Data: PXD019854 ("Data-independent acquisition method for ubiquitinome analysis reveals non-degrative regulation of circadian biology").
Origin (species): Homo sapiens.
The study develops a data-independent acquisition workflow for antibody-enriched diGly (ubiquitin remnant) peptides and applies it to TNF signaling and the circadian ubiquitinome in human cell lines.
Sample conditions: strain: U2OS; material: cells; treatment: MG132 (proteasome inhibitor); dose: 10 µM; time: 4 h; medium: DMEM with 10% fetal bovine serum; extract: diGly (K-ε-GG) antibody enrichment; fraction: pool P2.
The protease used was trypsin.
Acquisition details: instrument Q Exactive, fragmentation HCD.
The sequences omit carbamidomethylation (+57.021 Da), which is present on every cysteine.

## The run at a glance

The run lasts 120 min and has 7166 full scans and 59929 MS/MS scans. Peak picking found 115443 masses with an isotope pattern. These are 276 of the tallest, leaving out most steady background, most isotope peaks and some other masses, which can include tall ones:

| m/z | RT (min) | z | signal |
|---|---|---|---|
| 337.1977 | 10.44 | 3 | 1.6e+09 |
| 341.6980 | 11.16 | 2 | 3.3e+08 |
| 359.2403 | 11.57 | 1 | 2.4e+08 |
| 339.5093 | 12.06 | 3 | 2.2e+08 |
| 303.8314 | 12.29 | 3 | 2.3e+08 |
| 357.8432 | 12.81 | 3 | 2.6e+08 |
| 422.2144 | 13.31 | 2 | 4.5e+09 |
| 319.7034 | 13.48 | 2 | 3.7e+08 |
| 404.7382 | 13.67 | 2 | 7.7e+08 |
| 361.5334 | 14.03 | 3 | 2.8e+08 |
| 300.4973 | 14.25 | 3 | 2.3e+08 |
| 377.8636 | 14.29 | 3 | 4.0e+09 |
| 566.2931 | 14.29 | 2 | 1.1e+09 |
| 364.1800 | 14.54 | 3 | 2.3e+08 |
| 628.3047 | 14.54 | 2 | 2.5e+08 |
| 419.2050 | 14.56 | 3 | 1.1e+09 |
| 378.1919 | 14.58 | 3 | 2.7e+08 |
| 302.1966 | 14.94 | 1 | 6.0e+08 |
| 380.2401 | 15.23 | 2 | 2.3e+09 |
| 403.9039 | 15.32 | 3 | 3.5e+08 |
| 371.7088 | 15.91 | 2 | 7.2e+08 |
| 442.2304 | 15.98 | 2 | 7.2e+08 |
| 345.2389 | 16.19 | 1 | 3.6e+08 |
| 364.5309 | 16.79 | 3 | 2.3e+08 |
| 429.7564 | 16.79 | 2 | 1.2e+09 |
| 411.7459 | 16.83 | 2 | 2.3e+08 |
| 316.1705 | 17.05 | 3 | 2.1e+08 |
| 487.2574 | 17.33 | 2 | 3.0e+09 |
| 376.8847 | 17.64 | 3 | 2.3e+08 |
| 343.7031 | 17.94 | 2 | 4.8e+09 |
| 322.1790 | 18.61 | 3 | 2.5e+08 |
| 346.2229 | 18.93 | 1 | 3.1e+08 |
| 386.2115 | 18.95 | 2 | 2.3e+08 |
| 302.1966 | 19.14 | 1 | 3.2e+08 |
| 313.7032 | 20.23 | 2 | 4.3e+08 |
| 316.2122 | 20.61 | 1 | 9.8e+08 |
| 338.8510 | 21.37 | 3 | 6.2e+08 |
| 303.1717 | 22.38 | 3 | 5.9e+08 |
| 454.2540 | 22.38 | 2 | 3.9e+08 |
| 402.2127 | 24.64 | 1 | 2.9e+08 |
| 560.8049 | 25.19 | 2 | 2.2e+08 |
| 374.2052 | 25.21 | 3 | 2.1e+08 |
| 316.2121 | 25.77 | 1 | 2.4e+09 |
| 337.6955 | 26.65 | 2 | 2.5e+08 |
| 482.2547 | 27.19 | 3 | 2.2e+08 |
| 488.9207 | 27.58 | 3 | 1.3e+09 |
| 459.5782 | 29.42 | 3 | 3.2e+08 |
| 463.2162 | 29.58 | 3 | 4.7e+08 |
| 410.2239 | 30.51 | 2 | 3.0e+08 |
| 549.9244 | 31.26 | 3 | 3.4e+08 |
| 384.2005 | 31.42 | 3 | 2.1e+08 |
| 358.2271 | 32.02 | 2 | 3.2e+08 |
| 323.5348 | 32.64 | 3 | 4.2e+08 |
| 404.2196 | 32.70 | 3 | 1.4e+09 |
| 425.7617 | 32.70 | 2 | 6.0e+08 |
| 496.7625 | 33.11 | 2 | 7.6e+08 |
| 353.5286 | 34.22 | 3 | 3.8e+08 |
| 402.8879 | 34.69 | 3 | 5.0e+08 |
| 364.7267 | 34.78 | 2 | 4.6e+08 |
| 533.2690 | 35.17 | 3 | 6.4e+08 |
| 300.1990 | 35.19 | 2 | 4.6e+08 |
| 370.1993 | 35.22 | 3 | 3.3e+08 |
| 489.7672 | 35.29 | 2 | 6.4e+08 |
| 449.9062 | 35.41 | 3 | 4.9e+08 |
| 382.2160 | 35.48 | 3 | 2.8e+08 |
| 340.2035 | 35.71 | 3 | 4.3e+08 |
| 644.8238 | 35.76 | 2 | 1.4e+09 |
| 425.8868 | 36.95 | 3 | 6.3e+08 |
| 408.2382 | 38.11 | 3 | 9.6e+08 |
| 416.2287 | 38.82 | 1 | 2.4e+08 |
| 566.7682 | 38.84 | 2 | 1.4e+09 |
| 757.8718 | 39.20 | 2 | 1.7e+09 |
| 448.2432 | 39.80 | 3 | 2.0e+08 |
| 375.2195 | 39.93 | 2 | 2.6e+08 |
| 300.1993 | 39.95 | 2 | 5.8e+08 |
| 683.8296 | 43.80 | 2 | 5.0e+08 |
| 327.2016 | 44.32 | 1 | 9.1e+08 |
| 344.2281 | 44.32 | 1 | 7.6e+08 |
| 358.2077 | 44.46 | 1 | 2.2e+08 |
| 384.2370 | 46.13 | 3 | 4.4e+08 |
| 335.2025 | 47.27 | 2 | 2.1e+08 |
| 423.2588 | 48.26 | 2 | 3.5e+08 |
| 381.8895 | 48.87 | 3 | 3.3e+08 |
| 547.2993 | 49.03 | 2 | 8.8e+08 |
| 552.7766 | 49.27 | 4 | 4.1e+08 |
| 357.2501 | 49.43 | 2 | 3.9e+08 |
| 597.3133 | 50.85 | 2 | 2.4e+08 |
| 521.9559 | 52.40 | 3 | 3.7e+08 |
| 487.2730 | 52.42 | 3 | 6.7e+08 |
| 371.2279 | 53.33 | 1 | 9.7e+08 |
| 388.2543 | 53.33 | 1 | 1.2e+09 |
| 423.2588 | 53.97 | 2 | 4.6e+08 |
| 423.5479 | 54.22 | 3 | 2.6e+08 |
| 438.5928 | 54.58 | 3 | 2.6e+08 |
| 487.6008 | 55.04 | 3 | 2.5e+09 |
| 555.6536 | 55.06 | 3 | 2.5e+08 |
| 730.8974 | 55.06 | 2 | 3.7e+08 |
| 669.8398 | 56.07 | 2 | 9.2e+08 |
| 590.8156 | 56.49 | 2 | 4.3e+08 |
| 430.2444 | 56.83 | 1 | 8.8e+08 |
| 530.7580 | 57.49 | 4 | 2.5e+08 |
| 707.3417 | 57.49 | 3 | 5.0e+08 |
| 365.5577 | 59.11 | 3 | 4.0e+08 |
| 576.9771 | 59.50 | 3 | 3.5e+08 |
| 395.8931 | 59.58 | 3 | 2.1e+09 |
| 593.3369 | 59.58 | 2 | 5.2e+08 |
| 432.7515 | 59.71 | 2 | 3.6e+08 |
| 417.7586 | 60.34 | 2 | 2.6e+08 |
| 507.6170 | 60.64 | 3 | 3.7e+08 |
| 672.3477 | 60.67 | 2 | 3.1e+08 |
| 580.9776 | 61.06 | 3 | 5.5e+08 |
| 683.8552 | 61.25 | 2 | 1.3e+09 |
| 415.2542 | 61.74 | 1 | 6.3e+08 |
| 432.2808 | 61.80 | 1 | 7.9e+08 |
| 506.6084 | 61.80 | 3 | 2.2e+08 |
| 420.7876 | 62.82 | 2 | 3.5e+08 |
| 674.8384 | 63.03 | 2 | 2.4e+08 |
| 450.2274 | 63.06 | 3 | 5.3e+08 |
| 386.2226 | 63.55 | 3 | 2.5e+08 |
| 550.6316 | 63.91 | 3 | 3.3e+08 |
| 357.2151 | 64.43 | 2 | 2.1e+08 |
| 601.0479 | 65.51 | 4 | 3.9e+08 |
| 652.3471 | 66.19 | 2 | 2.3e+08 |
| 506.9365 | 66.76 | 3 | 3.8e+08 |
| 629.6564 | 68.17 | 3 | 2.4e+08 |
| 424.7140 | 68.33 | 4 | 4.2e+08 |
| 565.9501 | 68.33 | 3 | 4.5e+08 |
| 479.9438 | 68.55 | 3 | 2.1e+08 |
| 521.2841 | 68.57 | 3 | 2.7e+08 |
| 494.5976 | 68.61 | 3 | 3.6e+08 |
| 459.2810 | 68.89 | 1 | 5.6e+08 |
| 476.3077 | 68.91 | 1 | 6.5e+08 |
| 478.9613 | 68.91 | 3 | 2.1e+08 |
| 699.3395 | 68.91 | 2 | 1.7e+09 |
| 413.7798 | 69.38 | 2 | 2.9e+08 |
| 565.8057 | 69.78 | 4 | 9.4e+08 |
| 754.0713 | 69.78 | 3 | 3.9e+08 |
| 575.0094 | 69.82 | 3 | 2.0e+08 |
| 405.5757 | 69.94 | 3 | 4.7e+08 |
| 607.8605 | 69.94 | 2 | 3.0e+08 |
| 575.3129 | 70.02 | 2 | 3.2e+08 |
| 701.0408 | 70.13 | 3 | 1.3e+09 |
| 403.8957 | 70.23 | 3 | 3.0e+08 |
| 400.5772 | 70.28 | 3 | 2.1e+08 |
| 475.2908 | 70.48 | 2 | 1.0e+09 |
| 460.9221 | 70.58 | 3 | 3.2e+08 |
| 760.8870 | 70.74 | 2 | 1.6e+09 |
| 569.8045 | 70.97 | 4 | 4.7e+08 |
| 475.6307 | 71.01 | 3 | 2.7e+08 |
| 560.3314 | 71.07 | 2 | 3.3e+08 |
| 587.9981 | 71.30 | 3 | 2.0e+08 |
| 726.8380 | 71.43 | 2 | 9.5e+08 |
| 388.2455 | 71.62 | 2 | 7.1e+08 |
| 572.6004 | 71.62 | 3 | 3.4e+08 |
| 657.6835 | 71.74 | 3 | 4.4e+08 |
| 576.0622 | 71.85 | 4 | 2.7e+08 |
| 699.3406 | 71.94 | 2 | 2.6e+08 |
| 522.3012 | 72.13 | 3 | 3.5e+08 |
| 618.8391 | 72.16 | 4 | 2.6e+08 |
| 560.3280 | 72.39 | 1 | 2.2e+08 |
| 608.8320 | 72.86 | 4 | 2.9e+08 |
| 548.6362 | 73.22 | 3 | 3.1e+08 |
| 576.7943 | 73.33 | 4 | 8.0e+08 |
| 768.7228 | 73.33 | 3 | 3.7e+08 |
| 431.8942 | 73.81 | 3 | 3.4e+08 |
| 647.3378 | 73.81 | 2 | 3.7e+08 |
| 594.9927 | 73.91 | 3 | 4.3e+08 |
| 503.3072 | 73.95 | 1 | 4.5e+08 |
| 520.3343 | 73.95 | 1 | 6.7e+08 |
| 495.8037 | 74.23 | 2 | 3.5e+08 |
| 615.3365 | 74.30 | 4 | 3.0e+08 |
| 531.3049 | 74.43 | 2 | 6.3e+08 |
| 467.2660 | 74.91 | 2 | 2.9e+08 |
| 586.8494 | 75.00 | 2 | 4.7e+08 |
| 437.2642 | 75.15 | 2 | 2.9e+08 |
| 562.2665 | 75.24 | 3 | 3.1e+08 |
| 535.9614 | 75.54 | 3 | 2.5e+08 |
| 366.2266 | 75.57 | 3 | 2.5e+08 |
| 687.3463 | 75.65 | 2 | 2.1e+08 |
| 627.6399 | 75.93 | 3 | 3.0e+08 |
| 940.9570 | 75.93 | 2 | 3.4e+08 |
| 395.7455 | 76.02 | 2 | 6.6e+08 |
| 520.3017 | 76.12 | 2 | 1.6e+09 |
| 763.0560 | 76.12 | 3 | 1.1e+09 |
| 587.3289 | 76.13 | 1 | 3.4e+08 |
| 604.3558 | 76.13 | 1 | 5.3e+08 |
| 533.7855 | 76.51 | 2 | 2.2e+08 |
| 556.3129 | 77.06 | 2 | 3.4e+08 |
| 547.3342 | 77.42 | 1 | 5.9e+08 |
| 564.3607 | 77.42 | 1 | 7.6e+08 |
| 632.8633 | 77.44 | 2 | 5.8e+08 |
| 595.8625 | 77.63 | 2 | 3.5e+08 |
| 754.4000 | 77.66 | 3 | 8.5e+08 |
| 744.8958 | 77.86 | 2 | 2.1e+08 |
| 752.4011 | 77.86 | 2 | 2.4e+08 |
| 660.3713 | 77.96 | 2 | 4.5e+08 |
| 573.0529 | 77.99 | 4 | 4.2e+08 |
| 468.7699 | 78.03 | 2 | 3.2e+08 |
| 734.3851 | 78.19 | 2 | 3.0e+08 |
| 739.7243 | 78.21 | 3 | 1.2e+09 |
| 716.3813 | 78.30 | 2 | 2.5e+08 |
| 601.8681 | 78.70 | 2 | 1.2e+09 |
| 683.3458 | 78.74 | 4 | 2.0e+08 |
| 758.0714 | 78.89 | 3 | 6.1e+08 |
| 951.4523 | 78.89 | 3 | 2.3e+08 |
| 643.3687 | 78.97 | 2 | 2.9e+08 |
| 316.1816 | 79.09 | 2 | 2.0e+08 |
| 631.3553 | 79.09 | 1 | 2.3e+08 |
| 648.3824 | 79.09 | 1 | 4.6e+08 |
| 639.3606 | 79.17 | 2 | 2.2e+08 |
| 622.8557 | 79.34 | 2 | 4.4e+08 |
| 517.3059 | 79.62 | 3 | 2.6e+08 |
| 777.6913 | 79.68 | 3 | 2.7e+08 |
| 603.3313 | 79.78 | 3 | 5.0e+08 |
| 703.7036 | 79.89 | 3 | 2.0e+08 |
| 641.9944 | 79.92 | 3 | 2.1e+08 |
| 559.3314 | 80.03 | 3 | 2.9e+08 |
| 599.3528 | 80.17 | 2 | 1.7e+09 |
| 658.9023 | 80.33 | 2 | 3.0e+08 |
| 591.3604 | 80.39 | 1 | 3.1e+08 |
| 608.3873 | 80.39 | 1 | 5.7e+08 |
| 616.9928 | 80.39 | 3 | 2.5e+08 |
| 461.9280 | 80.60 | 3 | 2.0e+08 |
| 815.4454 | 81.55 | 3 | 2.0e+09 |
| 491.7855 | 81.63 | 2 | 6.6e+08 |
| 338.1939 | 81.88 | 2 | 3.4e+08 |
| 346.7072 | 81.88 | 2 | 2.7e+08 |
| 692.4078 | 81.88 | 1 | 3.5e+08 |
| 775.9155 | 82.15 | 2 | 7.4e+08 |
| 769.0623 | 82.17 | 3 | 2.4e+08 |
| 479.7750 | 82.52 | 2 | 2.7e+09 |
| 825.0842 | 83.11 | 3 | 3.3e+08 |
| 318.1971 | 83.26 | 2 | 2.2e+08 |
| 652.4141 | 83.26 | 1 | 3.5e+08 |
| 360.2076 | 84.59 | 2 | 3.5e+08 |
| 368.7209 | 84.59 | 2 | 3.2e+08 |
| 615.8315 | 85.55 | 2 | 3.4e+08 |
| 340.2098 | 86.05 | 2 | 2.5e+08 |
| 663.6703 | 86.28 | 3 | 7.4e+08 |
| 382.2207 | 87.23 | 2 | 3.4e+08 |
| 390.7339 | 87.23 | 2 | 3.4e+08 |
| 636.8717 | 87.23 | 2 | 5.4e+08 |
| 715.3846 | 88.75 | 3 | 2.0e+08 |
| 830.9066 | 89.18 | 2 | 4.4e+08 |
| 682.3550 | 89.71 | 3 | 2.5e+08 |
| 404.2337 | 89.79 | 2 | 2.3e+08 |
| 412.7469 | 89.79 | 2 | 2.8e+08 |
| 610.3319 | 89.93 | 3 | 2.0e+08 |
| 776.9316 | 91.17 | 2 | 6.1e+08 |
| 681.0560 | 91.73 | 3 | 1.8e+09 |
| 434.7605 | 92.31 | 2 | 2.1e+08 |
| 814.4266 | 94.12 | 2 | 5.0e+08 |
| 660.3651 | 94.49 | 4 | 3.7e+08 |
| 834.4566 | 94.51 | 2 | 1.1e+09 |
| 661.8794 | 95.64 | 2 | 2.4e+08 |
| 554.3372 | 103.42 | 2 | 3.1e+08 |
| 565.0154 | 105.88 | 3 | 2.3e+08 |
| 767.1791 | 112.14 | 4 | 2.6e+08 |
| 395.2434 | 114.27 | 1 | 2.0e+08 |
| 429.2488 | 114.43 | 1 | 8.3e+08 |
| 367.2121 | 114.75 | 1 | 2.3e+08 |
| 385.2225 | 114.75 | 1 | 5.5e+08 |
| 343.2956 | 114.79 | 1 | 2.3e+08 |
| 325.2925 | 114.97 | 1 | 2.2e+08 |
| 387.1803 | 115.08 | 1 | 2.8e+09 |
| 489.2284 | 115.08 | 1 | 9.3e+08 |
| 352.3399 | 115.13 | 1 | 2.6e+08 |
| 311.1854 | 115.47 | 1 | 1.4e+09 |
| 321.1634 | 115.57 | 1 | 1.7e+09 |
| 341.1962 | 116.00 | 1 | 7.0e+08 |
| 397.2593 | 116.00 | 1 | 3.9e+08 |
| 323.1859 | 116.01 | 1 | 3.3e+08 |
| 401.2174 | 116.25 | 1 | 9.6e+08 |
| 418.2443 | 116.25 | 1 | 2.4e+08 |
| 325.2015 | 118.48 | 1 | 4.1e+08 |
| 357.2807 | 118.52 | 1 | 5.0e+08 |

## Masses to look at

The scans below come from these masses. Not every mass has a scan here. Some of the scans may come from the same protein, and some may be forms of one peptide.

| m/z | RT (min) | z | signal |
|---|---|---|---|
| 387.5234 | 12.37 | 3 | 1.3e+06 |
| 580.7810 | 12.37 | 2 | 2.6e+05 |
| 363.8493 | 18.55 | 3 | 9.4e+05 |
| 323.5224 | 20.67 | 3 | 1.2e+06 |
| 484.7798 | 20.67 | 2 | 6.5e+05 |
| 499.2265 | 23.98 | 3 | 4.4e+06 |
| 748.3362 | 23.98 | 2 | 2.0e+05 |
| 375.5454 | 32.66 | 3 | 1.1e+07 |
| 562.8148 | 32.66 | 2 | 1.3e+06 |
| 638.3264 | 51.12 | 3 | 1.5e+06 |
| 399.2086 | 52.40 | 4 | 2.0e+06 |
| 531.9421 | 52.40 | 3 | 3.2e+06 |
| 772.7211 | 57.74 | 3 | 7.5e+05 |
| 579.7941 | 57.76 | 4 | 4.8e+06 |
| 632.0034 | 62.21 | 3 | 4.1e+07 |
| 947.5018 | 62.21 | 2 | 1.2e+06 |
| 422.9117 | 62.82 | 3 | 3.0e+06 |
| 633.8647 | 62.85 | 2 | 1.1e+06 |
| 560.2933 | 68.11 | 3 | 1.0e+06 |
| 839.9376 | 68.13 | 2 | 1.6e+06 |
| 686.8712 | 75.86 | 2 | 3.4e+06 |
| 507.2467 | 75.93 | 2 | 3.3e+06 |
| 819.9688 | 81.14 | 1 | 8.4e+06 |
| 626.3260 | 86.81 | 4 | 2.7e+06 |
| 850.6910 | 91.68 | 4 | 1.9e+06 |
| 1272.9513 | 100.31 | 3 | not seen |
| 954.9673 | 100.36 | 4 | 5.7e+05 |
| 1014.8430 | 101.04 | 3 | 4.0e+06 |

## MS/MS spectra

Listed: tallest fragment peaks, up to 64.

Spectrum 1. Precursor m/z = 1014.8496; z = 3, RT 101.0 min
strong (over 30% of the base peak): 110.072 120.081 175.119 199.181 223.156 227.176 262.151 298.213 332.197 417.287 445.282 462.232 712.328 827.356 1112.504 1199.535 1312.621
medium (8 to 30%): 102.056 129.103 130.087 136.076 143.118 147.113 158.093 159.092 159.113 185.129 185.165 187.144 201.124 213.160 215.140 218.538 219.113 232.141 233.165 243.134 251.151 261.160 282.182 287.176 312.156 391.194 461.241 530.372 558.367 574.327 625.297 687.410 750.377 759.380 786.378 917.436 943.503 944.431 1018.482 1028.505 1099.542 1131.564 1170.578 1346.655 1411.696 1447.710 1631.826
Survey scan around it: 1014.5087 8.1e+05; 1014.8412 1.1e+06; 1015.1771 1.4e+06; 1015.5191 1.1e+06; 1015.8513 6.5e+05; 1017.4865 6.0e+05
Identified fragments: [(175.12, "y1"), (262.15, "y2"), (391.19, "y3"), (462.23, "y4"), (625.30, "y5"), (712.33, "y6"), (827.36, "y7"), (1112.50, "y9"), (1199.54, "y10"), (1312.62, "y11"), (1411.70, "y12"), (227.18, "b2"), (298.21, "b3"), (445.28, "b4"), (558.37, "b5"), (687.41, "b6"), (759.38, "b13 2+"), (158.09, "y1-NH3"), (750.38, "b13-H2O 2+"), (199.18, "a2"), (417.29, "a4"), (530.37, "a5"), (185.13, "int. LA"), (185.17, "int. LV-CO"), (187.14, "int. TL-CO"), (201.12, "int. LS"), (213.16, "int. LV"), (215.14, "int. TL"), (219.11, "int. AF"), (233.17, "int. FL-CO"), (243.13, "int. LE"), (261.16, "int. FL"), (332.20, "int. LAF"), (461.24, "int. AFLE"), (102.06, "immonium E"), (120.08, "immonium F"), (136.08, "immonium Y"), (159.09, "immonium W")]
Best candidate: LLAFLEGK(gg)EGEDTLVLSVWDSYAESR at M+1
Estimated confidence: 90%

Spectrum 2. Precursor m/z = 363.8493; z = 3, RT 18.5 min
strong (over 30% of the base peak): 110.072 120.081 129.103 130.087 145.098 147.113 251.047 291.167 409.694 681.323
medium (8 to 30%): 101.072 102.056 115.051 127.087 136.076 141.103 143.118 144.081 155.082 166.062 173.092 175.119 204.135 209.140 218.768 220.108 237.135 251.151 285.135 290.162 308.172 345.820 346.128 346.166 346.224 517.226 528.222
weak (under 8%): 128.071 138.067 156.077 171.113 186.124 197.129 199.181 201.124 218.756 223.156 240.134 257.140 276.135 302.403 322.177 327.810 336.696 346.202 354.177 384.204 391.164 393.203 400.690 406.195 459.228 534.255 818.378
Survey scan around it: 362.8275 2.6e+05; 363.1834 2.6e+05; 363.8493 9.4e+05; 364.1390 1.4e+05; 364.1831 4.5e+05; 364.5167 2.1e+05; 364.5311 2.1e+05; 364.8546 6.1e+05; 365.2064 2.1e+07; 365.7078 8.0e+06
Identified fragments: [(147.11, "y1"), (204.14, "y2"), (291.17, "y3"), (406.20, "y4"), (534.26, "y5"), (681.32, "y6"), (818.38, "y7"), (409.69, "y7 2+"), (459.23, "y8 2+"), (173.09, "b2"), (129.10, "y1-H2O"), (130.09, "y1-NH3"), (186.12, "y2-H2O"), (517.23, "y5-NH3"), (400.69, "y7-H2O 2+"), (155.08, "b2-H2O"), (145.10, "a2"), (143.12, "int. AV-CO"), (171.11, "int. AV"), (209.14, "int. VH-CO"), (237.14, "int. VH"), (257.14, "int. HF-CO"), (276.14, "int. FQ"), (285.14, "int. HF"), (308.17, "int. AVH"), (384.20, "int. VHF"), (391.16, "int. FQD"), (528.22, "int. HFQD"), (101.07, "immonium Q"), (110.07, "immonium H"), (120.08, "immonium F")]
Best candidate: TAVHFQDSGK
Estimated confidence: 99%

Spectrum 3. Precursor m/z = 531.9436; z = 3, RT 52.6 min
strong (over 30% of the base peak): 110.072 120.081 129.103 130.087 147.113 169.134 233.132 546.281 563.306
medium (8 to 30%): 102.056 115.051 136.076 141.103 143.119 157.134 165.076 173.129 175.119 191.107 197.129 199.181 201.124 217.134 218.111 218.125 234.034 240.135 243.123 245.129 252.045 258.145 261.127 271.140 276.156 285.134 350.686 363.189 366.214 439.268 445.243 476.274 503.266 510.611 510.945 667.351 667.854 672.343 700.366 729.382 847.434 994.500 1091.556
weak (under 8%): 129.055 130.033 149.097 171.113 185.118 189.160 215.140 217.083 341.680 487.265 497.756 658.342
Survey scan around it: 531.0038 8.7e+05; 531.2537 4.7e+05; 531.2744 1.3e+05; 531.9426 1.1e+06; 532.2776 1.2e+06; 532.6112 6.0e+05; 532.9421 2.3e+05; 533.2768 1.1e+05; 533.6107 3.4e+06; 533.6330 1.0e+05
Identified fragments: [(147.11, "y1"), (276.16, "y2"), (363.19, "y3"), (476.27, "y4"), (563.31, "y5"), (700.37, "y6"), (350.69, "y6 2+"), (847.43, "y7"), (994.50, "y8"), (497.76, "y8 2+"), (1091.56, "y9"), (546.28, "y9 2+"), (667.35, "y10 2+"), (261.13, "b2"), (503.27, "b3"), (129.10, "y1-H2O"), (130.09, "y1-NH3"), (258.15, "y2-H2O"), (341.68, "y6-H2O 2+"), (658.34, "y10-H2O 2+"), (197.13, "b2-CH4SO"), (439.27, "b3-CH4SO"), (729.38, "b5-H2O"), (233.13, "a2"), (510.61, "prec-CH4SO 3+"), (173.13, "int. SL-CO"), (201.12, "int. SL"), (217.08, "int. SE"), (217.13, "int. PF-CO"), (245.13, "int. PF"), (285.13, "int. FH"), (487.27, "int. K(gg)PF"), (102.06, "immonium E"), (110.07, "immonium H"), (120.08, "immonium F"), (510.95, "prec-CH4SO 3+ isotope"), (667.85, "y10 2+ isotope")]
Best candidate: M(ox)IK(gg)PFFHSLSEK
Estimated confidence: 99%

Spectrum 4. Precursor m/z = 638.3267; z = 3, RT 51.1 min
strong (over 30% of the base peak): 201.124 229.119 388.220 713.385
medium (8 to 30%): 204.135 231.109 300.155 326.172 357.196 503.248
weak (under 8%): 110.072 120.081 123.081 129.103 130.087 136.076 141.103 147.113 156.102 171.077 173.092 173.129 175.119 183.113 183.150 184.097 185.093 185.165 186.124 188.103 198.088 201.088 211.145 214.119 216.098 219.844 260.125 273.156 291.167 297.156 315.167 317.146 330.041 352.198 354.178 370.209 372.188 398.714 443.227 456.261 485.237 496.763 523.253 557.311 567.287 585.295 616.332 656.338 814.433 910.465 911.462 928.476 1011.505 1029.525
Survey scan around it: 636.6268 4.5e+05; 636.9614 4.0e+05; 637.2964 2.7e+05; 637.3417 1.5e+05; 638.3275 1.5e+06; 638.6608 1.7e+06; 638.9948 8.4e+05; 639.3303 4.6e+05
Identified fragments: [(147.11, "y1"), (204.14, "y2"), (291.17, "y3"), (388.22, "y4"), (503.25, "y5"), (616.33, "y6"), (713.39, "y7"), (357.20, "y7 2+"), (814.43, "y8"), (928.48, "y9"), (1029.53, "y10"), (229.12, "b2"), (300.16, "b3"), (129.10, "y1-H2O"), (130.09, "y1-NH3"), (186.12, "y2-H2O"), (273.16, "y3-H2O"), (370.21, "y4-H2O"), (485.24, "y5-H2O"), (398.71, "y8-H2O 2+"), (910.47, "y9-H2O"), (1011.51, "y10-H2O"), (201.12, "a2"), (173.09, "int. AE-CO"), (183.15, "int. PI-CO"), (185.09, "int. PS"), (188.10, "int. TN-CO"), (198.09, "int. TN-H2O"), (201.09, "int. AE"), (211.15, "int. PI"), (214.12, "int. NV"), (216.10, "int. TN"), (297.16, "int. NVT-H2O"), (315.17, "int. NVT"), (317.15, "int. TNT"), (326.17, "int. PID"), (354.18, "int. EK(gg)-H2O"), (372.19, "int. EK(gg)"), (443.23, "int. AEK(gg)"), (456.26, "int. K(gg)NV")]
Best candidate: DLAEK(gg)NVTNTPIDPSGK
Estimated confidence: 99%

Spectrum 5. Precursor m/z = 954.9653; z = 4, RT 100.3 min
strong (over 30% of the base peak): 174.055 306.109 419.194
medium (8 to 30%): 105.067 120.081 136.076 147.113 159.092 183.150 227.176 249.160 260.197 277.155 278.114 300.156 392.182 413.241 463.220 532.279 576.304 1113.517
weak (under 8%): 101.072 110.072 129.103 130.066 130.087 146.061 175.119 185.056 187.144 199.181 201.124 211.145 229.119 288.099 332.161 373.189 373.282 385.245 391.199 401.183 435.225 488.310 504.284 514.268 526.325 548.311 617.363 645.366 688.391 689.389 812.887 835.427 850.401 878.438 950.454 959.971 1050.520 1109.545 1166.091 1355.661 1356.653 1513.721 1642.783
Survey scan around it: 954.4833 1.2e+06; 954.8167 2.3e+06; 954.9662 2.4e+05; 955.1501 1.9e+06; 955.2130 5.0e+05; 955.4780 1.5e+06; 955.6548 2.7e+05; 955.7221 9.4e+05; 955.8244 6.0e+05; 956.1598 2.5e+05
Identified fragments: [(147.11, "y1"), (260.20, "y2"), (850.40, "y7"), (1050.52, "y9"), (129.10, "y1-H2O"), (130.09, "y1-NH3"), (101.07, "immonium Q"), (120.08, "immonium F"), (136.08, "immonium Y"), (159.09, "immonium W")]
Best candidate: ENLSK(gg)DLYLISQM(ox)DSDQFIPIWTVANM(ox)EEIK
Estimated confidence: 60%

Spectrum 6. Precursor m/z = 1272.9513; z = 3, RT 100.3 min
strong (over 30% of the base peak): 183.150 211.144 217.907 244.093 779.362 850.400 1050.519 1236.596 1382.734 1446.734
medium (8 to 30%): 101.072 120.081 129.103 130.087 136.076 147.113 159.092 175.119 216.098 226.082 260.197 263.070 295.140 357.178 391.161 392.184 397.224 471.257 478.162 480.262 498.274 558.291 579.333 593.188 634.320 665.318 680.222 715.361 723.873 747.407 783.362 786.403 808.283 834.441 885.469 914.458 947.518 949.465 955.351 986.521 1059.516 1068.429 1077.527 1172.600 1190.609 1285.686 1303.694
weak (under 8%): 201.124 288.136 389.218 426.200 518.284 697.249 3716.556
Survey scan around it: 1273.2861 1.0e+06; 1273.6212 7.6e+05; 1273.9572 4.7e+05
Identified fragments: [(147.11, "y1"), (260.20, "y2"), (518.28, "y4"), (665.32, "y5"), (779.36, "y6"), (850.40, "y7"), (949.47, "y8"), (1050.52, "y9"), (1236.60, "y10"), (1446.73, "y12"), (723.87, "y12 2+"), (244.09, "b2"), (357.18, "b3"), (914.46, "b7"), (1077.53, "b8"), (1190.61, "b9"), (1303.69, "b10"), (129.10, "y1-H2O"), (130.09, "y1-NH3"), (786.40, "y7-CH4SO"), (885.47, "y8-CH4SO"), (986.52, "y9-CH4SO"), (1382.73, "y12-CH4SO"), (715.36, "y12-NH3 2+"), (226.08, "b2-H2O"), (426.20, "b4-H2O"), (783.36, "b6-H2O"), (392.18, "b6-H2O 2+"), (1059.52, "b8-H2O"), (1172.60, "b9-H2O"), (1285.69, "b10-H2O"), (216.10, "a2"), (183.15, "int. IP-CO"), (201.12, "int. LS"), (211.14, "int. IP"), (263.07, "int. M(ox)D"), (288.14, "int. WT"), (389.22, "int. QFI"), (391.16, "int. DQF"), (397.22, "int. PIW"), (471.26, "int. K(gg)DL"), (478.16, "int. SQM(ox)D"), (498.27, "int. PIWT"), (558.29, "int. LSK(gg)D"), (634.32, "int. K(gg)DLY"), (101.07, "immonium Q"), (120.08, "immonium F"), (136.08, "immonium Y"), (159.09, "immonium W")]
Best candidate: ENLSK(gg)DLYLISQM(ox)DSDQFIPIWTVANM(ox)EEIK
Estimated confidence: 99%

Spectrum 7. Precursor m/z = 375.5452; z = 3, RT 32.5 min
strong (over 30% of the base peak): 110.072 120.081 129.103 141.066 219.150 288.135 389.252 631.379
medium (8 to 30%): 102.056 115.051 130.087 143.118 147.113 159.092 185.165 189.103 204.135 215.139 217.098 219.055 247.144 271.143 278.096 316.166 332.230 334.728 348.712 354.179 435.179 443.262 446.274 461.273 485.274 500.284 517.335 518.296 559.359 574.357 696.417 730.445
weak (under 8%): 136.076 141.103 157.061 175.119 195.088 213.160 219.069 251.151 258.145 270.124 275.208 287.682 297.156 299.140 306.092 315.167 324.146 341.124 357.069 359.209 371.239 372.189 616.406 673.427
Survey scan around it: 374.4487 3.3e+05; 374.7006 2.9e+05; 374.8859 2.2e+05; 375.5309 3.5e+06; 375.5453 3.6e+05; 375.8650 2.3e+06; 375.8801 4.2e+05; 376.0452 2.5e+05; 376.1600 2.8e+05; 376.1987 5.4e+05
Identified fragments: [(147.11, "y1"), (204.14, "y2"), (446.27, "y3"), (559.36, "y4"), (696.42, "y5"), (348.71, "y5 2+"), (129.10, "y1-H2O"), (130.09, "y1-NH3"), (215.14, "a2"), (102.06, "immonium E"), (110.07, "immonium H"), (159.09, "immonium W")]
Best candidate: LEWHIK(gg)GK
Estimated confidence: 99%

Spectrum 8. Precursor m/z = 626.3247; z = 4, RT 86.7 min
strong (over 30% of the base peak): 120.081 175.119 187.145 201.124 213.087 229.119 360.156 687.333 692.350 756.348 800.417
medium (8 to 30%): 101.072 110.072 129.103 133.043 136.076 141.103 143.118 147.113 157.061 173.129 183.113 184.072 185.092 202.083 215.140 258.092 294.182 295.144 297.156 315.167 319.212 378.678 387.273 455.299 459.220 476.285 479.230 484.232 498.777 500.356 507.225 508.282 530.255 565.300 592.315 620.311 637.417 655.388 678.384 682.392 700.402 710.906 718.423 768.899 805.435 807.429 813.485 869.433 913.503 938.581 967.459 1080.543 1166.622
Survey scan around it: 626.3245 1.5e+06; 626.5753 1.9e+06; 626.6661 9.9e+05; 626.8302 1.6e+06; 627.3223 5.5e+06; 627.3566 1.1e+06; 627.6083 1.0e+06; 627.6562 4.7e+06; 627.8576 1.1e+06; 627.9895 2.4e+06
Identified fragments: [(175.12, "y1"), (530.26, "y4"), (756.35, "y6"), (378.68, "y6 2+"), (869.43, "y7"), (455.30, "b3"), (700.40, "b6"), (813.49, "b7"), (692.35, "y6-CH4SO"), (805.44, "y7-CH4SO"), (682.39, "b6-H2O"), (498.78, "b9-H2O 2+"), (913.50, "b16-H2O 2+"), (297.16, "int. SLN-H2O"), (315.17, "int. SLN"), (360.16, "int. PDF"), (507.23, "int. PDFF"), (620.31, "int. PDFFL"), (110.07, "immonium H"), (120.08, "immonium F")]
Best candidate: K(gg)VLASSLNSLPDFFLPEAM(ox)HR
Estimated confidence: 90%

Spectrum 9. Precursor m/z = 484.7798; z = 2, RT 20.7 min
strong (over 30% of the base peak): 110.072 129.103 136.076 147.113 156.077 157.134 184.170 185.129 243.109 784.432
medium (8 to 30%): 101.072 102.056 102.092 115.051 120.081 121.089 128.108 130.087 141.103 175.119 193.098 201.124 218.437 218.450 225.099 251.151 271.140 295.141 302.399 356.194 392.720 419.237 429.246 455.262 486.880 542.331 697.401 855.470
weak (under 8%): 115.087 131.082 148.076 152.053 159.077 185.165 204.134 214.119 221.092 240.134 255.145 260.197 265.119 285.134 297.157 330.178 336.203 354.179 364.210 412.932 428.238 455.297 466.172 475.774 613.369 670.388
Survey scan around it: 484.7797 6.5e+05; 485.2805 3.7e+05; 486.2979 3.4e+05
Identified fragments: [(156.08, "y1"), (243.11, "y2"), (356.19, "y3"), (455.26, "y4"), (697.40, "y5"), (784.43, "y6"), (392.72, "y6 2+"), (855.47, "y7"), (428.24, "y7 2+"), (185.13, "b2"), (613.37, "b5"), (225.10, "y2-H2O"), (419.24, "y7-H2O 2+"), (157.13, "a2"), (475.77, "prec-H2O 2+"), (429.25, "int. SK(gg)V"), (455.30, "int. K(gg)VI"), (542.33, "int. SK(gg)VI"), (110.07, "immonium H")]
Best candidate: LASK(gg)VISH
Estimated confidence: 99%

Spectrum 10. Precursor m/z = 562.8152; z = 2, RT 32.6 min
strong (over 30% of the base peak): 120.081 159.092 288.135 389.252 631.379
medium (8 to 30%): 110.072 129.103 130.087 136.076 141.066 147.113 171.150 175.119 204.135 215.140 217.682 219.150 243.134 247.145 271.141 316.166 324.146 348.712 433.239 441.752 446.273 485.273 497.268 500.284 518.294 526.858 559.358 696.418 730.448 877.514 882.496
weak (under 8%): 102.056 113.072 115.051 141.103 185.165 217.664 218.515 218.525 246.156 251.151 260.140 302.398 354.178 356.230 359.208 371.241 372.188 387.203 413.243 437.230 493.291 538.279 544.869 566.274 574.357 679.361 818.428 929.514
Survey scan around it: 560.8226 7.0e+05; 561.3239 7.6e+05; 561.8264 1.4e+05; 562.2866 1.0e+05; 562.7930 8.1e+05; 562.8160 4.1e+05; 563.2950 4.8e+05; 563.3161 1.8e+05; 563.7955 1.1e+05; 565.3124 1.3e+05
The same neutral mass as scan 7, at another charge and at about the same time. Recurring here: that scan's y1, y2, y3, y4, y5 and y5 2+.
Identified fragments: [(147.11, "y1"), (204.14, "y2"), (446.27, "y3"), (559.36, "y4"), (696.42, "y5"), (348.71, "y5 2+"), (882.50, "y6"), (441.75, "y6 2+"), (243.13, "b2"), (566.27, "b4"), (679.36, "b5"), (129.10, "y1-H2O"), (130.09, "y1-NH3"), (433.24, "y6-NH3 2+"), (497.27, "y7-H2O 2+"), (215.14, "a2"), (538.28, "a4"), (437.23, "int. WHI"), (493.29, "int. HIK(gg)"), (102.06, "immonium E"), (110.07, "immonium H"), (159.09, "immonium W")]
Best candidate: LEWHIK(gg)GK
Estimated confidence: 99%

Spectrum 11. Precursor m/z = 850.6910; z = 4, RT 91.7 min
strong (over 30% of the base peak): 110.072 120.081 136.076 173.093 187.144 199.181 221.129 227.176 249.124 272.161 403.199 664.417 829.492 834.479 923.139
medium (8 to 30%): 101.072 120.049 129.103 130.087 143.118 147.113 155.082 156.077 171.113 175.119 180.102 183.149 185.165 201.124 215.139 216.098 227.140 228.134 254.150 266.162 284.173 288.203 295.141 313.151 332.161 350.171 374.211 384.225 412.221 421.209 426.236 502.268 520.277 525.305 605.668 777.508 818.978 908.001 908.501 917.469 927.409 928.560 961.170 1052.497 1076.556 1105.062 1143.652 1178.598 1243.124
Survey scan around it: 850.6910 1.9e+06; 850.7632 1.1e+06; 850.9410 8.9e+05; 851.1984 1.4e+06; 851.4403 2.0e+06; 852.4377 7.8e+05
Identified fragments: [(147.11, "y1"), (284.17, "y2"), (664.42, "y6"), (1076.56, "y19 2+"), (1105.06, "y20 2+"), (1178.60, "y21 2+"), (923.14, "y25 3+"), (249.12, "b2"), (350.17, "b3"), (421.21, "b4"), (520.28, "b5"), (129.10, "y1-H2O"), (130.09, "y1-NH3"), (266.16, "y2-H2O"), (332.16, "b3-H2O"), (403.20, "b4-H2O"), (502.27, "b5-H2O"), (221.13, "a2"), (143.12, "int. AV-CO"), (155.08, "int. GP"), (171.11, "int. AV"), (173.09, "int. TA"), (199.18, "int. LI-CO"), (216.10, "int. TN"), (227.18, "int. LI"), (228.13, "int. NI"), (254.15, "int. TAV-H2O"), (272.16, "int. TAV"), (295.14, "int. PTN-H2O"), (313.15, "int. PTN"), (412.22, "int. PTNV"), (426.24, "int. IPTN"), (110.07, "immonium H"), (120.08, "immonium F")]
Best candidate: TFTAVIPTNVFGPHDNFNIEDGHVLPGLIHK
Estimated confidence: 90%

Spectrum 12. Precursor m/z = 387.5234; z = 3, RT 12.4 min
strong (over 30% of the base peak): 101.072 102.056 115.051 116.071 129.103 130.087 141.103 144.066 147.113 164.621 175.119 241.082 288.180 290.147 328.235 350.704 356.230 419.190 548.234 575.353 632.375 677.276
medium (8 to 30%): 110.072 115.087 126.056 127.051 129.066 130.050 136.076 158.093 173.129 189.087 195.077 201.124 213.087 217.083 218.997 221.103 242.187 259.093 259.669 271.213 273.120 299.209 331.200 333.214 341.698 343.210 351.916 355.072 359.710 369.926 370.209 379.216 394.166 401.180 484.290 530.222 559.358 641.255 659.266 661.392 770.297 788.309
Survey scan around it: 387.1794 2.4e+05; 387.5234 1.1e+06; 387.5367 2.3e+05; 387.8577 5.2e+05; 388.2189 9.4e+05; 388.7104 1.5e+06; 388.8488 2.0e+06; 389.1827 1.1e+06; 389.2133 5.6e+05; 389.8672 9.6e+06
Identified fragments: [(175.12, "y1"), (290.15, "y2"), (419.19, "y3"), (548.23, "y4"), (677.28, "y5"), (356.23, "b2"), (484.29, "b3"), (158.09, "y1-NH3"), (273.12, "y2-NH3"), (401.18, "y3-H2O"), (530.22, "y4-H2O"), (659.27, "y5-H2O"), (788.31, "y6-NH3"), (394.17, "y6-H2O 2+"), (328.24, "a2"), (101.07, "immonium Q"), (102.06, "immonium E")]
Best candidate: K(gg)LQEEEDR
Estimated confidence: 99%

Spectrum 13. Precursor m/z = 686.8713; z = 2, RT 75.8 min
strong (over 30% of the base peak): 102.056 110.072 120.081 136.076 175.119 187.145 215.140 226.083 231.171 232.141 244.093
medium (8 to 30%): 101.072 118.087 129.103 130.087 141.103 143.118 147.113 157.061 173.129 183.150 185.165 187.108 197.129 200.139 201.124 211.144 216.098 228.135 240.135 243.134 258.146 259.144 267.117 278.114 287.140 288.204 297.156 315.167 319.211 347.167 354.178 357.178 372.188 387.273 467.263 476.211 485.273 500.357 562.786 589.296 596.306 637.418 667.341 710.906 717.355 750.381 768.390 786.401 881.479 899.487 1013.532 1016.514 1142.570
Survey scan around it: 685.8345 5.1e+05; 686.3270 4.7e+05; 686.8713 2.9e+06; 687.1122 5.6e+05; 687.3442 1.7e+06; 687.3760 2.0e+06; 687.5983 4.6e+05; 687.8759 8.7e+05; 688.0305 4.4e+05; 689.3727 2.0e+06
Identified fragments: [(118.09, "y1"), (231.17, "y2"), (372.19, "b2"), (485.27, "b3"), (786.40, "b6"), (899.49, "b7"), (1013.53, "b8"), (1142.57, "b9"), (354.18, "b2-H2O"), (467.26, "b3-H2O"), (596.31, "b4-H2O"), (667.34, "b5-H2O"), (768.39, "b6-H2O"), (881.48, "b7-H2O"), (562.79, "b9-H2O 2+"), (102.06, "a1"), (357.18, "int. INE")]
Best candidate: EK(gg)LEATINELV
Estimated confidence: 99%

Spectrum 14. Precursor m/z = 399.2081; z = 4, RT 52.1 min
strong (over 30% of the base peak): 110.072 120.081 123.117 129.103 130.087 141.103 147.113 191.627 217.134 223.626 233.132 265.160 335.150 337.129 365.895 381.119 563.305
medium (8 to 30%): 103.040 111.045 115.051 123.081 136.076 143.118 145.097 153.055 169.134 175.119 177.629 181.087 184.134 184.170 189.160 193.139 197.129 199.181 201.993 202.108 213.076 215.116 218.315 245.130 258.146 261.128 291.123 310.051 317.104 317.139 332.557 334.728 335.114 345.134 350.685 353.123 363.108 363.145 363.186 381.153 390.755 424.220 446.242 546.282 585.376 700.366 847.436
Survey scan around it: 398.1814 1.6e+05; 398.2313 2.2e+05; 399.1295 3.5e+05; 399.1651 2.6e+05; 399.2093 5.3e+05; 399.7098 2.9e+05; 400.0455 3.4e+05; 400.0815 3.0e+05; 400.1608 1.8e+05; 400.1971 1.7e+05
Same neutral mass as scan 3, in a different charge state. Shared peaks include scan 3's b2, y1, y3, y5, y6, y6 2+, y7 and y9 2+.
Identified fragments: [(147.11, "y1"), (363.19, "y3"), (563.31, "y5"), (700.37, "y6"), (350.69, "y6 2+"), (847.44, "y7"), (424.22, "y7 2+"), (546.28, "y9 2+"), (261.13, "b2"), (129.10, "y1-H2O"), (130.09, "y1-NH3"), (258.15, "y2-H2O"), (197.13, "b2-CH4SO"), (233.13, "a2"), (110.07, "immonium H"), (120.08, "immonium F")]
Best candidate: M(ox)IK(gg)PFFHSLSEK
Estimated confidence: 99%

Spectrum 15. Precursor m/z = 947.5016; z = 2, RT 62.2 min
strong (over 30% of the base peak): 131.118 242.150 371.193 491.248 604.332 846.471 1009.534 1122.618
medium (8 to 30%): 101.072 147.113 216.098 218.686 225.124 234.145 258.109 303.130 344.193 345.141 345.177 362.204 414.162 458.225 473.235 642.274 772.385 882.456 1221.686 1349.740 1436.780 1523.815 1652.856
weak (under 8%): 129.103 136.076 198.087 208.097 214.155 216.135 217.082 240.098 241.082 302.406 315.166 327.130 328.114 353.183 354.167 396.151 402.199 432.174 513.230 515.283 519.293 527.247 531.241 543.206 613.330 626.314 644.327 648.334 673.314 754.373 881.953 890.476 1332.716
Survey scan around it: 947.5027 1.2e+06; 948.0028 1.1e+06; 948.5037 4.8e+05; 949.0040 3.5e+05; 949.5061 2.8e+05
Identified fragments: [(147.11, "y1"), (234.15, "y2"), (362.20, "y3"), (491.25, "y4"), (604.33, "y5"), (846.47, "y6"), (1009.53, "y7"), (1122.62, "y8"), (1221.69, "y9"), (1349.74, "y10"), (1436.78, "y11"), (1523.82, "y12"), (1652.86, "y13"), (242.15, "b2"), (371.19, "b3"), (458.23, "b4"), (673.31, "b6"), (772.39, "b7"), (129.10, "y1-H2O"), (216.14, "y2-H2O"), (344.19, "y3-H2O"), (345.18, "y3-NH3"), (473.24, "y4-H2O"), (1332.72, "y10-NH3"), (881.95, "y14-H2O 2+"), (225.12, "b2-NH3"), (353.18, "b3-H2O"), (354.17, "b3-NH3"), (527.25, "b5-H2O"), (754.37, "b7-H2O"), (214.16, "a2"), (198.09, "int. SQ-H2O"), (216.10, "int. SQ"), (217.08, "int. ES"), (240.10, "int. QE-H2O"), (258.11, "int. QE"), (303.13, "int. SSQ"), (315.17, "int. SQV"), (327.13, "int. QES-H2O"), (345.14, "int. QES"), (402.20, "int. SSQV"), (432.17, "int. QESS"), (519.29, "int. LYK(gg)"), (613.33, "int. K(gg)LEQ"), (648.33, "int. YK(gg)LE"), (101.07, "immonium Q"), (136.08, "immonium Y"), (882.46, "y14-H2O 2+ isotope")]
Best candidate: IQESSQVLYK(gg)LEQSK
Estimated confidence: 99%

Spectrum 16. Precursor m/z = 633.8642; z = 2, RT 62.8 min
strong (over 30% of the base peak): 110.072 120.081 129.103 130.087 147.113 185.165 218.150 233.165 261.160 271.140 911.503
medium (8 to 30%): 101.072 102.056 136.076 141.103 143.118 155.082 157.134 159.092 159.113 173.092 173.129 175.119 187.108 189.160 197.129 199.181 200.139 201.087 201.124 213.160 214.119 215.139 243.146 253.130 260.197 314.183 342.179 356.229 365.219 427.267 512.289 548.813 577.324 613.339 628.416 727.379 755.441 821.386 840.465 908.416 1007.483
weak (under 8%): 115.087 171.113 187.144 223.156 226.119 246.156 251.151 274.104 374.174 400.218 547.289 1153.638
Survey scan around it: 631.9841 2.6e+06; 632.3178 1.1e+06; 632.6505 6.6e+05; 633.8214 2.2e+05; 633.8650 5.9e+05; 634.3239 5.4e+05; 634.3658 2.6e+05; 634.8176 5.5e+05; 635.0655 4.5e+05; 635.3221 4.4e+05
Identified fragments: [(147.11, "y1"), (218.15, "y2"), (365.22, "y3"), (512.29, "y4"), (613.34, "y5"), (727.38, "y6"), (840.47, "y7"), (911.50, "y8"), (1153.64, "y9"), (577.32, "y9 2+"), (356.23, "b2"), (427.27, "b3"), (755.44, "b6"), (129.10, "y1-H2O"), (130.09, "y1-NH3"), (200.14, "y2-H2O"), (201.12, "y2-NH3"), (400.22, "int. AINT"), (120.08, "immonium F")]
Best candidate: IK(gg)AINTFFAK
Estimated confidence: 99%

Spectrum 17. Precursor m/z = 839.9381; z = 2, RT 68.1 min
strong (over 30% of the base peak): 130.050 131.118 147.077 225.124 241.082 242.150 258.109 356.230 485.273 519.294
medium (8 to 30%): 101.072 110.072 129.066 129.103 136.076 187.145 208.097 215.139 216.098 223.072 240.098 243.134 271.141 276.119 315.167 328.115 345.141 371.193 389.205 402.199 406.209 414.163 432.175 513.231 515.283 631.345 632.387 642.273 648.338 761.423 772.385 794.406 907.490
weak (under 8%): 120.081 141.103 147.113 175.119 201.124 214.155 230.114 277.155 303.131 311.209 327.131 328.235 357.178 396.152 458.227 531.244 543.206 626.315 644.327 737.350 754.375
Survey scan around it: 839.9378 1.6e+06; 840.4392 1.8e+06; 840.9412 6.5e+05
Against scan 15, this peptide measures about 215.13 Da lighter. Recurring here: scan 15's b2, b3, b4 and b7. Moved by the same mass: that scan's y3 to 147.08 (y1 here), y4 to 276.12 (y2 here), y5 to 389.21 (y3 here), y6 to 631.35 (y4 here), y7 to 794.41 (y5 here).
Identified fragments: [(147.08, "y1"), (276.12, "y2"), (389.21, "y3"), (631.35, "y4"), (794.41, "y5"), (907.49, "y6"), (242.15, "b2"), (371.19, "b3"), (458.23, "b4"), (772.39, "b7"), (129.07, "y1-H2O"), (130.05, "y1-NH3"), (258.11, "y2-H2O"), (225.12, "b2-NH3"), (754.38, "b7-H2O"), (214.16, "a2"), (215.14, "int. LE-CO"), (216.10, "int. SQ"), (243.13, "int. LE"), (277.16, "int. LY"), (303.13, "int. SSQ"), (315.17, "int. SQV"), (327.13, "int. QES-H2O"), (328.24, "int. K(gg)L-CO"), (345.14, "int. QES"), (356.23, "int. K(gg)L"), (402.20, "int. SSQV"), (406.21, "int. YK(gg)"), (432.18, "int. QESS"), (485.27, "int. K(gg)LE"), (519.29, "int. LYK(gg)"), (648.34, "int. YK(gg)LE"), (101.07, "immonium Q"), (136.08, "immonium Y")]
Best candidate: IQESSQVLYK(gg)LEQ
Estimated confidence: 98%

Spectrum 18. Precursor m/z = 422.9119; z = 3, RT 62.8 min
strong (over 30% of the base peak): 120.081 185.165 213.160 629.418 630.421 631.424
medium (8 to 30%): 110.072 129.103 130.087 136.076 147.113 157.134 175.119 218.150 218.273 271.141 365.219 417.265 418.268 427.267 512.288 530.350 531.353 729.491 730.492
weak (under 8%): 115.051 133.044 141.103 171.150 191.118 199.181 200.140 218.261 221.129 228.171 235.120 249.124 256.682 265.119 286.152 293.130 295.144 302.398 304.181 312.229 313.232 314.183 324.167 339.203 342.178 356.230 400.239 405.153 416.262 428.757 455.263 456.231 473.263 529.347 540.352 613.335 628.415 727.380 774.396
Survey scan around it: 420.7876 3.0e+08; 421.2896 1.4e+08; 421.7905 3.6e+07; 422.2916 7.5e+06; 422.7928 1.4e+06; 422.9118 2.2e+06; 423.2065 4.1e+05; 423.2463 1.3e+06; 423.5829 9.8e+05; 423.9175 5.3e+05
Same neutral mass as scan 16, in a different charge state and at about the same time. The peaks in common include scan 16's b2, b3, y1, y2, y3, y4, y5 and y6.
Identified fragments: [(147.11, "y1"), (218.15, "y2"), (365.22, "y3"), (512.29, "y4"), (613.34, "y5"), (727.38, "y6"), (356.23, "b2"), (427.27, "b3"), (540.35, "b4"), (129.10, "y1-H2O"), (130.09, "y1-NH3"), (200.14, "y2-H2O"), (339.20, "b2-NH3"), (120.08, "immonium F")]
Best candidate: IK(gg)AINTFFAK
Estimated confidence: 99%

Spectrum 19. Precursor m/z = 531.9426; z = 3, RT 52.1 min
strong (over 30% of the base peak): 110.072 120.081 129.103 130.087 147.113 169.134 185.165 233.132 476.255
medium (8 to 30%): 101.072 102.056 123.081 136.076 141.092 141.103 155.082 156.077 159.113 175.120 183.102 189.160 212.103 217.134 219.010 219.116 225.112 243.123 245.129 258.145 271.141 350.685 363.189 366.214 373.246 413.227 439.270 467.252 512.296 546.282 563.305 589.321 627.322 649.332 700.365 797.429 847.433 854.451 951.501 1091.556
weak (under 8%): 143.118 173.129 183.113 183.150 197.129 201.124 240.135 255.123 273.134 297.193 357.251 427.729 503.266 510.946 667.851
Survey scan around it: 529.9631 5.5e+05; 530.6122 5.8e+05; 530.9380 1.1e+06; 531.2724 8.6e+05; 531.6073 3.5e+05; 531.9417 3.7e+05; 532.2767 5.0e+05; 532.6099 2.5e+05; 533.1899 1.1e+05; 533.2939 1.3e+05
The same neutral mass as scan 14, at another charge and at about the same time. The peaks in common include that scan's y1, y3, y5, y6, y6 2+, y7 and y9 2+.
Identified fragments: [(147.11, "y1"), (363.19, "y3"), (563.31, "y5"), (700.37, "y6"), (350.69, "y6 2+"), (847.43, "y7"), (1091.56, "y9"), (546.28, "y9 2+"), (503.27, "b3"), (129.10, "y1-H2O"), (130.09, "y1-NH3"), (258.15, "y2-H2O"), (197.13, "b2-CH4SO"), (439.27, "b3-CH4SO"), (233.13, "a2"), (102.06, "immonium E"), (110.07, "immonium H"), (120.08, "immonium F")]
Best candidate: M(ox)IK(gg)PFFHSLSEK
Estimated confidence: 99%

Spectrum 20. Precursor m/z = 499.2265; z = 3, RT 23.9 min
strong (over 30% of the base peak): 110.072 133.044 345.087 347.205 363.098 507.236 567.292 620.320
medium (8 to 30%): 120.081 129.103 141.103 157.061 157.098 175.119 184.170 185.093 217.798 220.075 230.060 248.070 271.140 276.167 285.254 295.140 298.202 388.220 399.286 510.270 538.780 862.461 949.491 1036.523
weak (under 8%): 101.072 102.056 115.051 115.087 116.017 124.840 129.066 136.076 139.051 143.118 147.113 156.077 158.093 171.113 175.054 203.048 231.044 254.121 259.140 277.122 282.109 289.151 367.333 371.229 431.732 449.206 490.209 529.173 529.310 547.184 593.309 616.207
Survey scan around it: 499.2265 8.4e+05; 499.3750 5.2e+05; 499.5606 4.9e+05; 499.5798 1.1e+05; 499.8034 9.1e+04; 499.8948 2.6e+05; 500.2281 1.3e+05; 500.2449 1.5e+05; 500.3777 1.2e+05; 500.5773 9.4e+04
Identified fragments: [(175.12, "y1"), (276.17, "y2"), (347.21, "y3"), (507.24, "y4"), (254.12, "y4 2+"), (620.32, "y5"), (862.46, "y6"), (431.73, "y6 2+"), (949.49, "y7"), (1036.52, "y8"), (567.29, "y9 2+"), (248.07, "b2"), (363.10, "b3"), (547.18, "b5"), (158.09, "y1-NH3"), (259.14, "y2-NH3"), (490.21, "y4-NH3"), (230.06, "b2-H2O"), (345.09, "b3-H2O"), (529.17, "b5-H2O"), (616.21, "b6-H2O"), (133.04, "a1"), (220.08, "a2"), (157.10, "int. PS-CO"), (185.09, "int. PS")]
Best candidate: CSDPSSK(gg)LCATR
Estimated confidence: 99%

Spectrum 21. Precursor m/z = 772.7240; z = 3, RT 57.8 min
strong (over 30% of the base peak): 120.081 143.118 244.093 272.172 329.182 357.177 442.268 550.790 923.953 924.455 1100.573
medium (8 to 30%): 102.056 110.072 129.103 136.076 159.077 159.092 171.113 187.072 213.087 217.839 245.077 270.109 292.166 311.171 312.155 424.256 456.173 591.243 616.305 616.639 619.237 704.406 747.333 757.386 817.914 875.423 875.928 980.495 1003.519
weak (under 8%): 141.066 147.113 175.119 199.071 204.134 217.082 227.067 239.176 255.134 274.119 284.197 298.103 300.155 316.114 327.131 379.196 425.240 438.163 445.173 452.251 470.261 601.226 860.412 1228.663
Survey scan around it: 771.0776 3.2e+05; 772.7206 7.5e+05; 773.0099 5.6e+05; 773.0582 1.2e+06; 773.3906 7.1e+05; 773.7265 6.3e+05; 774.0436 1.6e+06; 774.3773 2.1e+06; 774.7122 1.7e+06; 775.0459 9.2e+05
Identified fragments: [(175.12, "y1"), (704.41, "y5"), (1003.52, "y8"), (1100.57, "y9"), (550.79, "y9 2+"), (1228.66, "y10"), (817.91, "y14 2+"), (875.42, "y15 2+"), (923.95, "y16 2+"), (980.50, "y17 2+"), (187.07, "b2"), (244.09, "b3"), (357.18, "b4"), (470.26, "b5"), (452.25, "b5-H2O"), (159.08, "a2"), (329.18, "a4"), (442.27, "a5"), (270.11, "int. PDG"), (284.20, "int. GIL"), (300.16, "int. EGI"), (327.13, "int. PDGG"), (456.17, "int. PDGGE"), (619.24, "int. PDGGEY"), (102.06, "immonium E"), (136.08, "immonium Y"), (875.93, "y15 2+ isotope"), (924.46, "y16 2+ isotope")]
Best candidate: GEGILPDGGEYKPPSDSLK(gg)SR
Estimated confidence: 99%

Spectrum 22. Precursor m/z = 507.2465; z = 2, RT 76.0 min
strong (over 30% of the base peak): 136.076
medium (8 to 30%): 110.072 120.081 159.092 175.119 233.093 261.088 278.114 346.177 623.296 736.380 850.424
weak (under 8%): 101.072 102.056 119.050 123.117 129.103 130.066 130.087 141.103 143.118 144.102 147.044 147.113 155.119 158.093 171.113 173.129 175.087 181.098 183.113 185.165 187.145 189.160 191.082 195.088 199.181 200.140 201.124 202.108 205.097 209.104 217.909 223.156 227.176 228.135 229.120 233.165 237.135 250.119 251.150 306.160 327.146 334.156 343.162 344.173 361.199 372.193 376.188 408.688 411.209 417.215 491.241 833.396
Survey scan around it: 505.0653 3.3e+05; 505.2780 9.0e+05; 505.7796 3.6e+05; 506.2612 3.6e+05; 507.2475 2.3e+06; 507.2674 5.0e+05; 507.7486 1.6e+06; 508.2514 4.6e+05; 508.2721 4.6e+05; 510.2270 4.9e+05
Identified fragments: [(175.12, "y1"), (361.20, "y2"), (623.30, "y4"), (736.38, "y5"), (850.42, "y6"), (278.11, "b2"), (158.09, "y1-NH3"), (344.17, "y2-NH3"), (491.24, "y3-NH3"), (833.40, "y6-NH3"), (261.09, "b2-NH3"), (250.12, "a2"), (200.14, "int. NL-CO"), (201.12, "int. LD-CO"), (228.14, "int. NL"), (229.12, "int. LD"), (306.16, "int. FW-CO"), (334.16, "int. FW"), (343.16, "int. NLD"), (376.19, "int. LDF"), (120.08, "immonium F"), (136.08, "immonium Y"), (159.09, "immonium W")]
Best candidate: YNLDFWR
Estimated confidence: 85%

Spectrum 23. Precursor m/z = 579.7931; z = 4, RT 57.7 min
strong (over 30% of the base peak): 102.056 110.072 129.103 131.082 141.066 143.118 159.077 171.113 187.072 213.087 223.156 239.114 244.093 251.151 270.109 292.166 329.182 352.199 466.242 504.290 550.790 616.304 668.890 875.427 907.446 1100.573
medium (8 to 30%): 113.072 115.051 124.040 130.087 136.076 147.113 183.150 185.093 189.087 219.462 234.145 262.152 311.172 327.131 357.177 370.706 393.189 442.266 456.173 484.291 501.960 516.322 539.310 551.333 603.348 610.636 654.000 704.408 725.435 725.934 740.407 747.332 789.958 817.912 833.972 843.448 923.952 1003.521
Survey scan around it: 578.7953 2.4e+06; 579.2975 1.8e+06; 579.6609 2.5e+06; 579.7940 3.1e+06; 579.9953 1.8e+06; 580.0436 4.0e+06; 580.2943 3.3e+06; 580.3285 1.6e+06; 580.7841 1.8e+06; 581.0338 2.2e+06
The same neutral mass as scan 21, at another charge and at about the same time. Shared peaks include that scan's b4, y5, y8, y9, y9 2+, y14 2+, y15 2+ and y16 2+.
Identified fragments: [(262.15, "y2"), (504.29, "y3"), (704.41, "y5"), (1003.52, "y8"), (1100.57, "y9"), (550.79, "y9 2+"), (817.91, "y14 2+"), (875.43, "y15 2+"), (923.95, "y16 2+"), (616.30, "y16 3+"), (654.00, "y17 3+"), (187.07, "b2"), (244.09, "b3"), (357.18, "b4"), (159.08, "a2"), (329.18, "a4"), (270.11, "int. PDG"), (327.13, "int. PDGG"), (456.17, "int. PDGGE"), (102.06, "immonium E"), (136.08, "immonium Y")]
Best candidate: GEGILPDGGEYKPPSDSLK(gg)SR
Estimated confidence: 99%

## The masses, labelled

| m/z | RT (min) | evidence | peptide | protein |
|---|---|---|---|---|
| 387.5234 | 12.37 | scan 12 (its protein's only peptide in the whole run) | K(gg)LQEEEDR | MINDY2 (or a close relative) (rests on one peptide) |
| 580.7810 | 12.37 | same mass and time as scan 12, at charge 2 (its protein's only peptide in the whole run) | K(gg)LQEEEDR | MINDY2 (or a close relative) (rests on one peptide) |
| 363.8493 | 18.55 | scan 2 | TAVHFQDSGK | THADA |
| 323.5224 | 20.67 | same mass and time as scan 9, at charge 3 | LASK(gg)VISH | THADA |
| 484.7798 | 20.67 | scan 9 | LASK(gg)VISH | THADA |
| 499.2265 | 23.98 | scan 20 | CSDPSSK(gg)LCATR | THADA |
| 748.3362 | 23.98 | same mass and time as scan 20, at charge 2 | CSDPSSK(gg)LCATR | THADA |
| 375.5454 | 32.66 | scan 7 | LEWHIK(gg)GK | THADA |
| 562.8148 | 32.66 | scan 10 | LEWHIK(gg)GK | THADA |
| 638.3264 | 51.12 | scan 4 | DLAEK(gg)NVTNTPIDPSGK | SIPA1L1 |
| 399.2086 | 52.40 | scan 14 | M(ox)IK(gg)PFFHSLSEK | TXN |
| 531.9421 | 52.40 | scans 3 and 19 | M(ox)IK(gg)PFFHSLSEK | TXN |
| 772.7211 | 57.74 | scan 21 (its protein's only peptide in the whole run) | GEGILPDGGEYKPPSDSLK(gg)SR | SGCE (rests on one peptide) |
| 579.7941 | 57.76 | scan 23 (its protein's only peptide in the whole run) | GEGILPDGGEYKPPSDSLK(gg)SR | SGCE (rests on one peptide) |
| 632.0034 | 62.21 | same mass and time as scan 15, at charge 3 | IQESSQVLYK(gg)LEQSK | THADA |
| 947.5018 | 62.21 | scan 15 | IQESSQVLYK(gg)LEQSK | THADA |
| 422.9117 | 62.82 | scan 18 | IK(gg)AINTFFAK | LARP4 |
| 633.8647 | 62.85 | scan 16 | IK(gg)AINTFFAK | LARP4 |
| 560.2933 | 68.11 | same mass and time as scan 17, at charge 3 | IQESSQVLYK(gg)LEQ | THADA |
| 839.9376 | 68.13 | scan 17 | IQESSQVLYK(gg)LEQ | THADA |
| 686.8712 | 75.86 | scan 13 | EK(gg)LEATINELV | TXN |
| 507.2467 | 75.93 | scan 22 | YNLDFWR | GFUS |
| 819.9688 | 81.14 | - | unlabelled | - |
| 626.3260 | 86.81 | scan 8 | K(gg)VLASSLNSLPDFFLPEAM(ox)HR | THADA |
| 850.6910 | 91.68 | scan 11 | TFTAVIPTNVFGPHDNFNIEDGHVLPGLIHK | GFUS |
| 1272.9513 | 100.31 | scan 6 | ENLSK(gg)DLYLISQM(ox)DSDQFIPIWTVANM(ox)EEIK | LARP4 |
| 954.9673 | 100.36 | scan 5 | ENLSK(gg)DLYLISQM(ox)DSDQFIPIWTVANM(ox)EEIK (uncertain) | LARP4, if the peptide is right |
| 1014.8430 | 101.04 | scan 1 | LLAFLEGK(gg)EGEDTLVLSVWDSYAESR at M+1 | THADA |

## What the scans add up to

- Scans 1, 2, 7, 8, 9, 10, 15, 17 and 20: 8 peptides of tRNA (32-2'-O)-methyltransferase regulator THADA (THADA, Q6YHU6). These scans cover residues 97-117, 447-454, 693-707, 816-825, 1148-1159, 1656-1663 and 1917-1942 of its 1953 residues.
- Scans 3, 13, 14 and 19: 2 peptides of Thioredoxin (TXN, P10599). These scans cover residues 37-48 and 95-105 of its 105 residues.
- Scans 6, 16 and 18: 2 peptides of La-related protein 4 (LARP4, Q71RC2). These scans cover residues 134-164 and 271-280 of its 724 residues. Scan 5 may belong here too.
- Scans 11 and 22: 2 peptides of GDP-L-fucose synthase (GFUS, Q13630). These scans cover residues 82-88 and 164-194 of its 321 residues.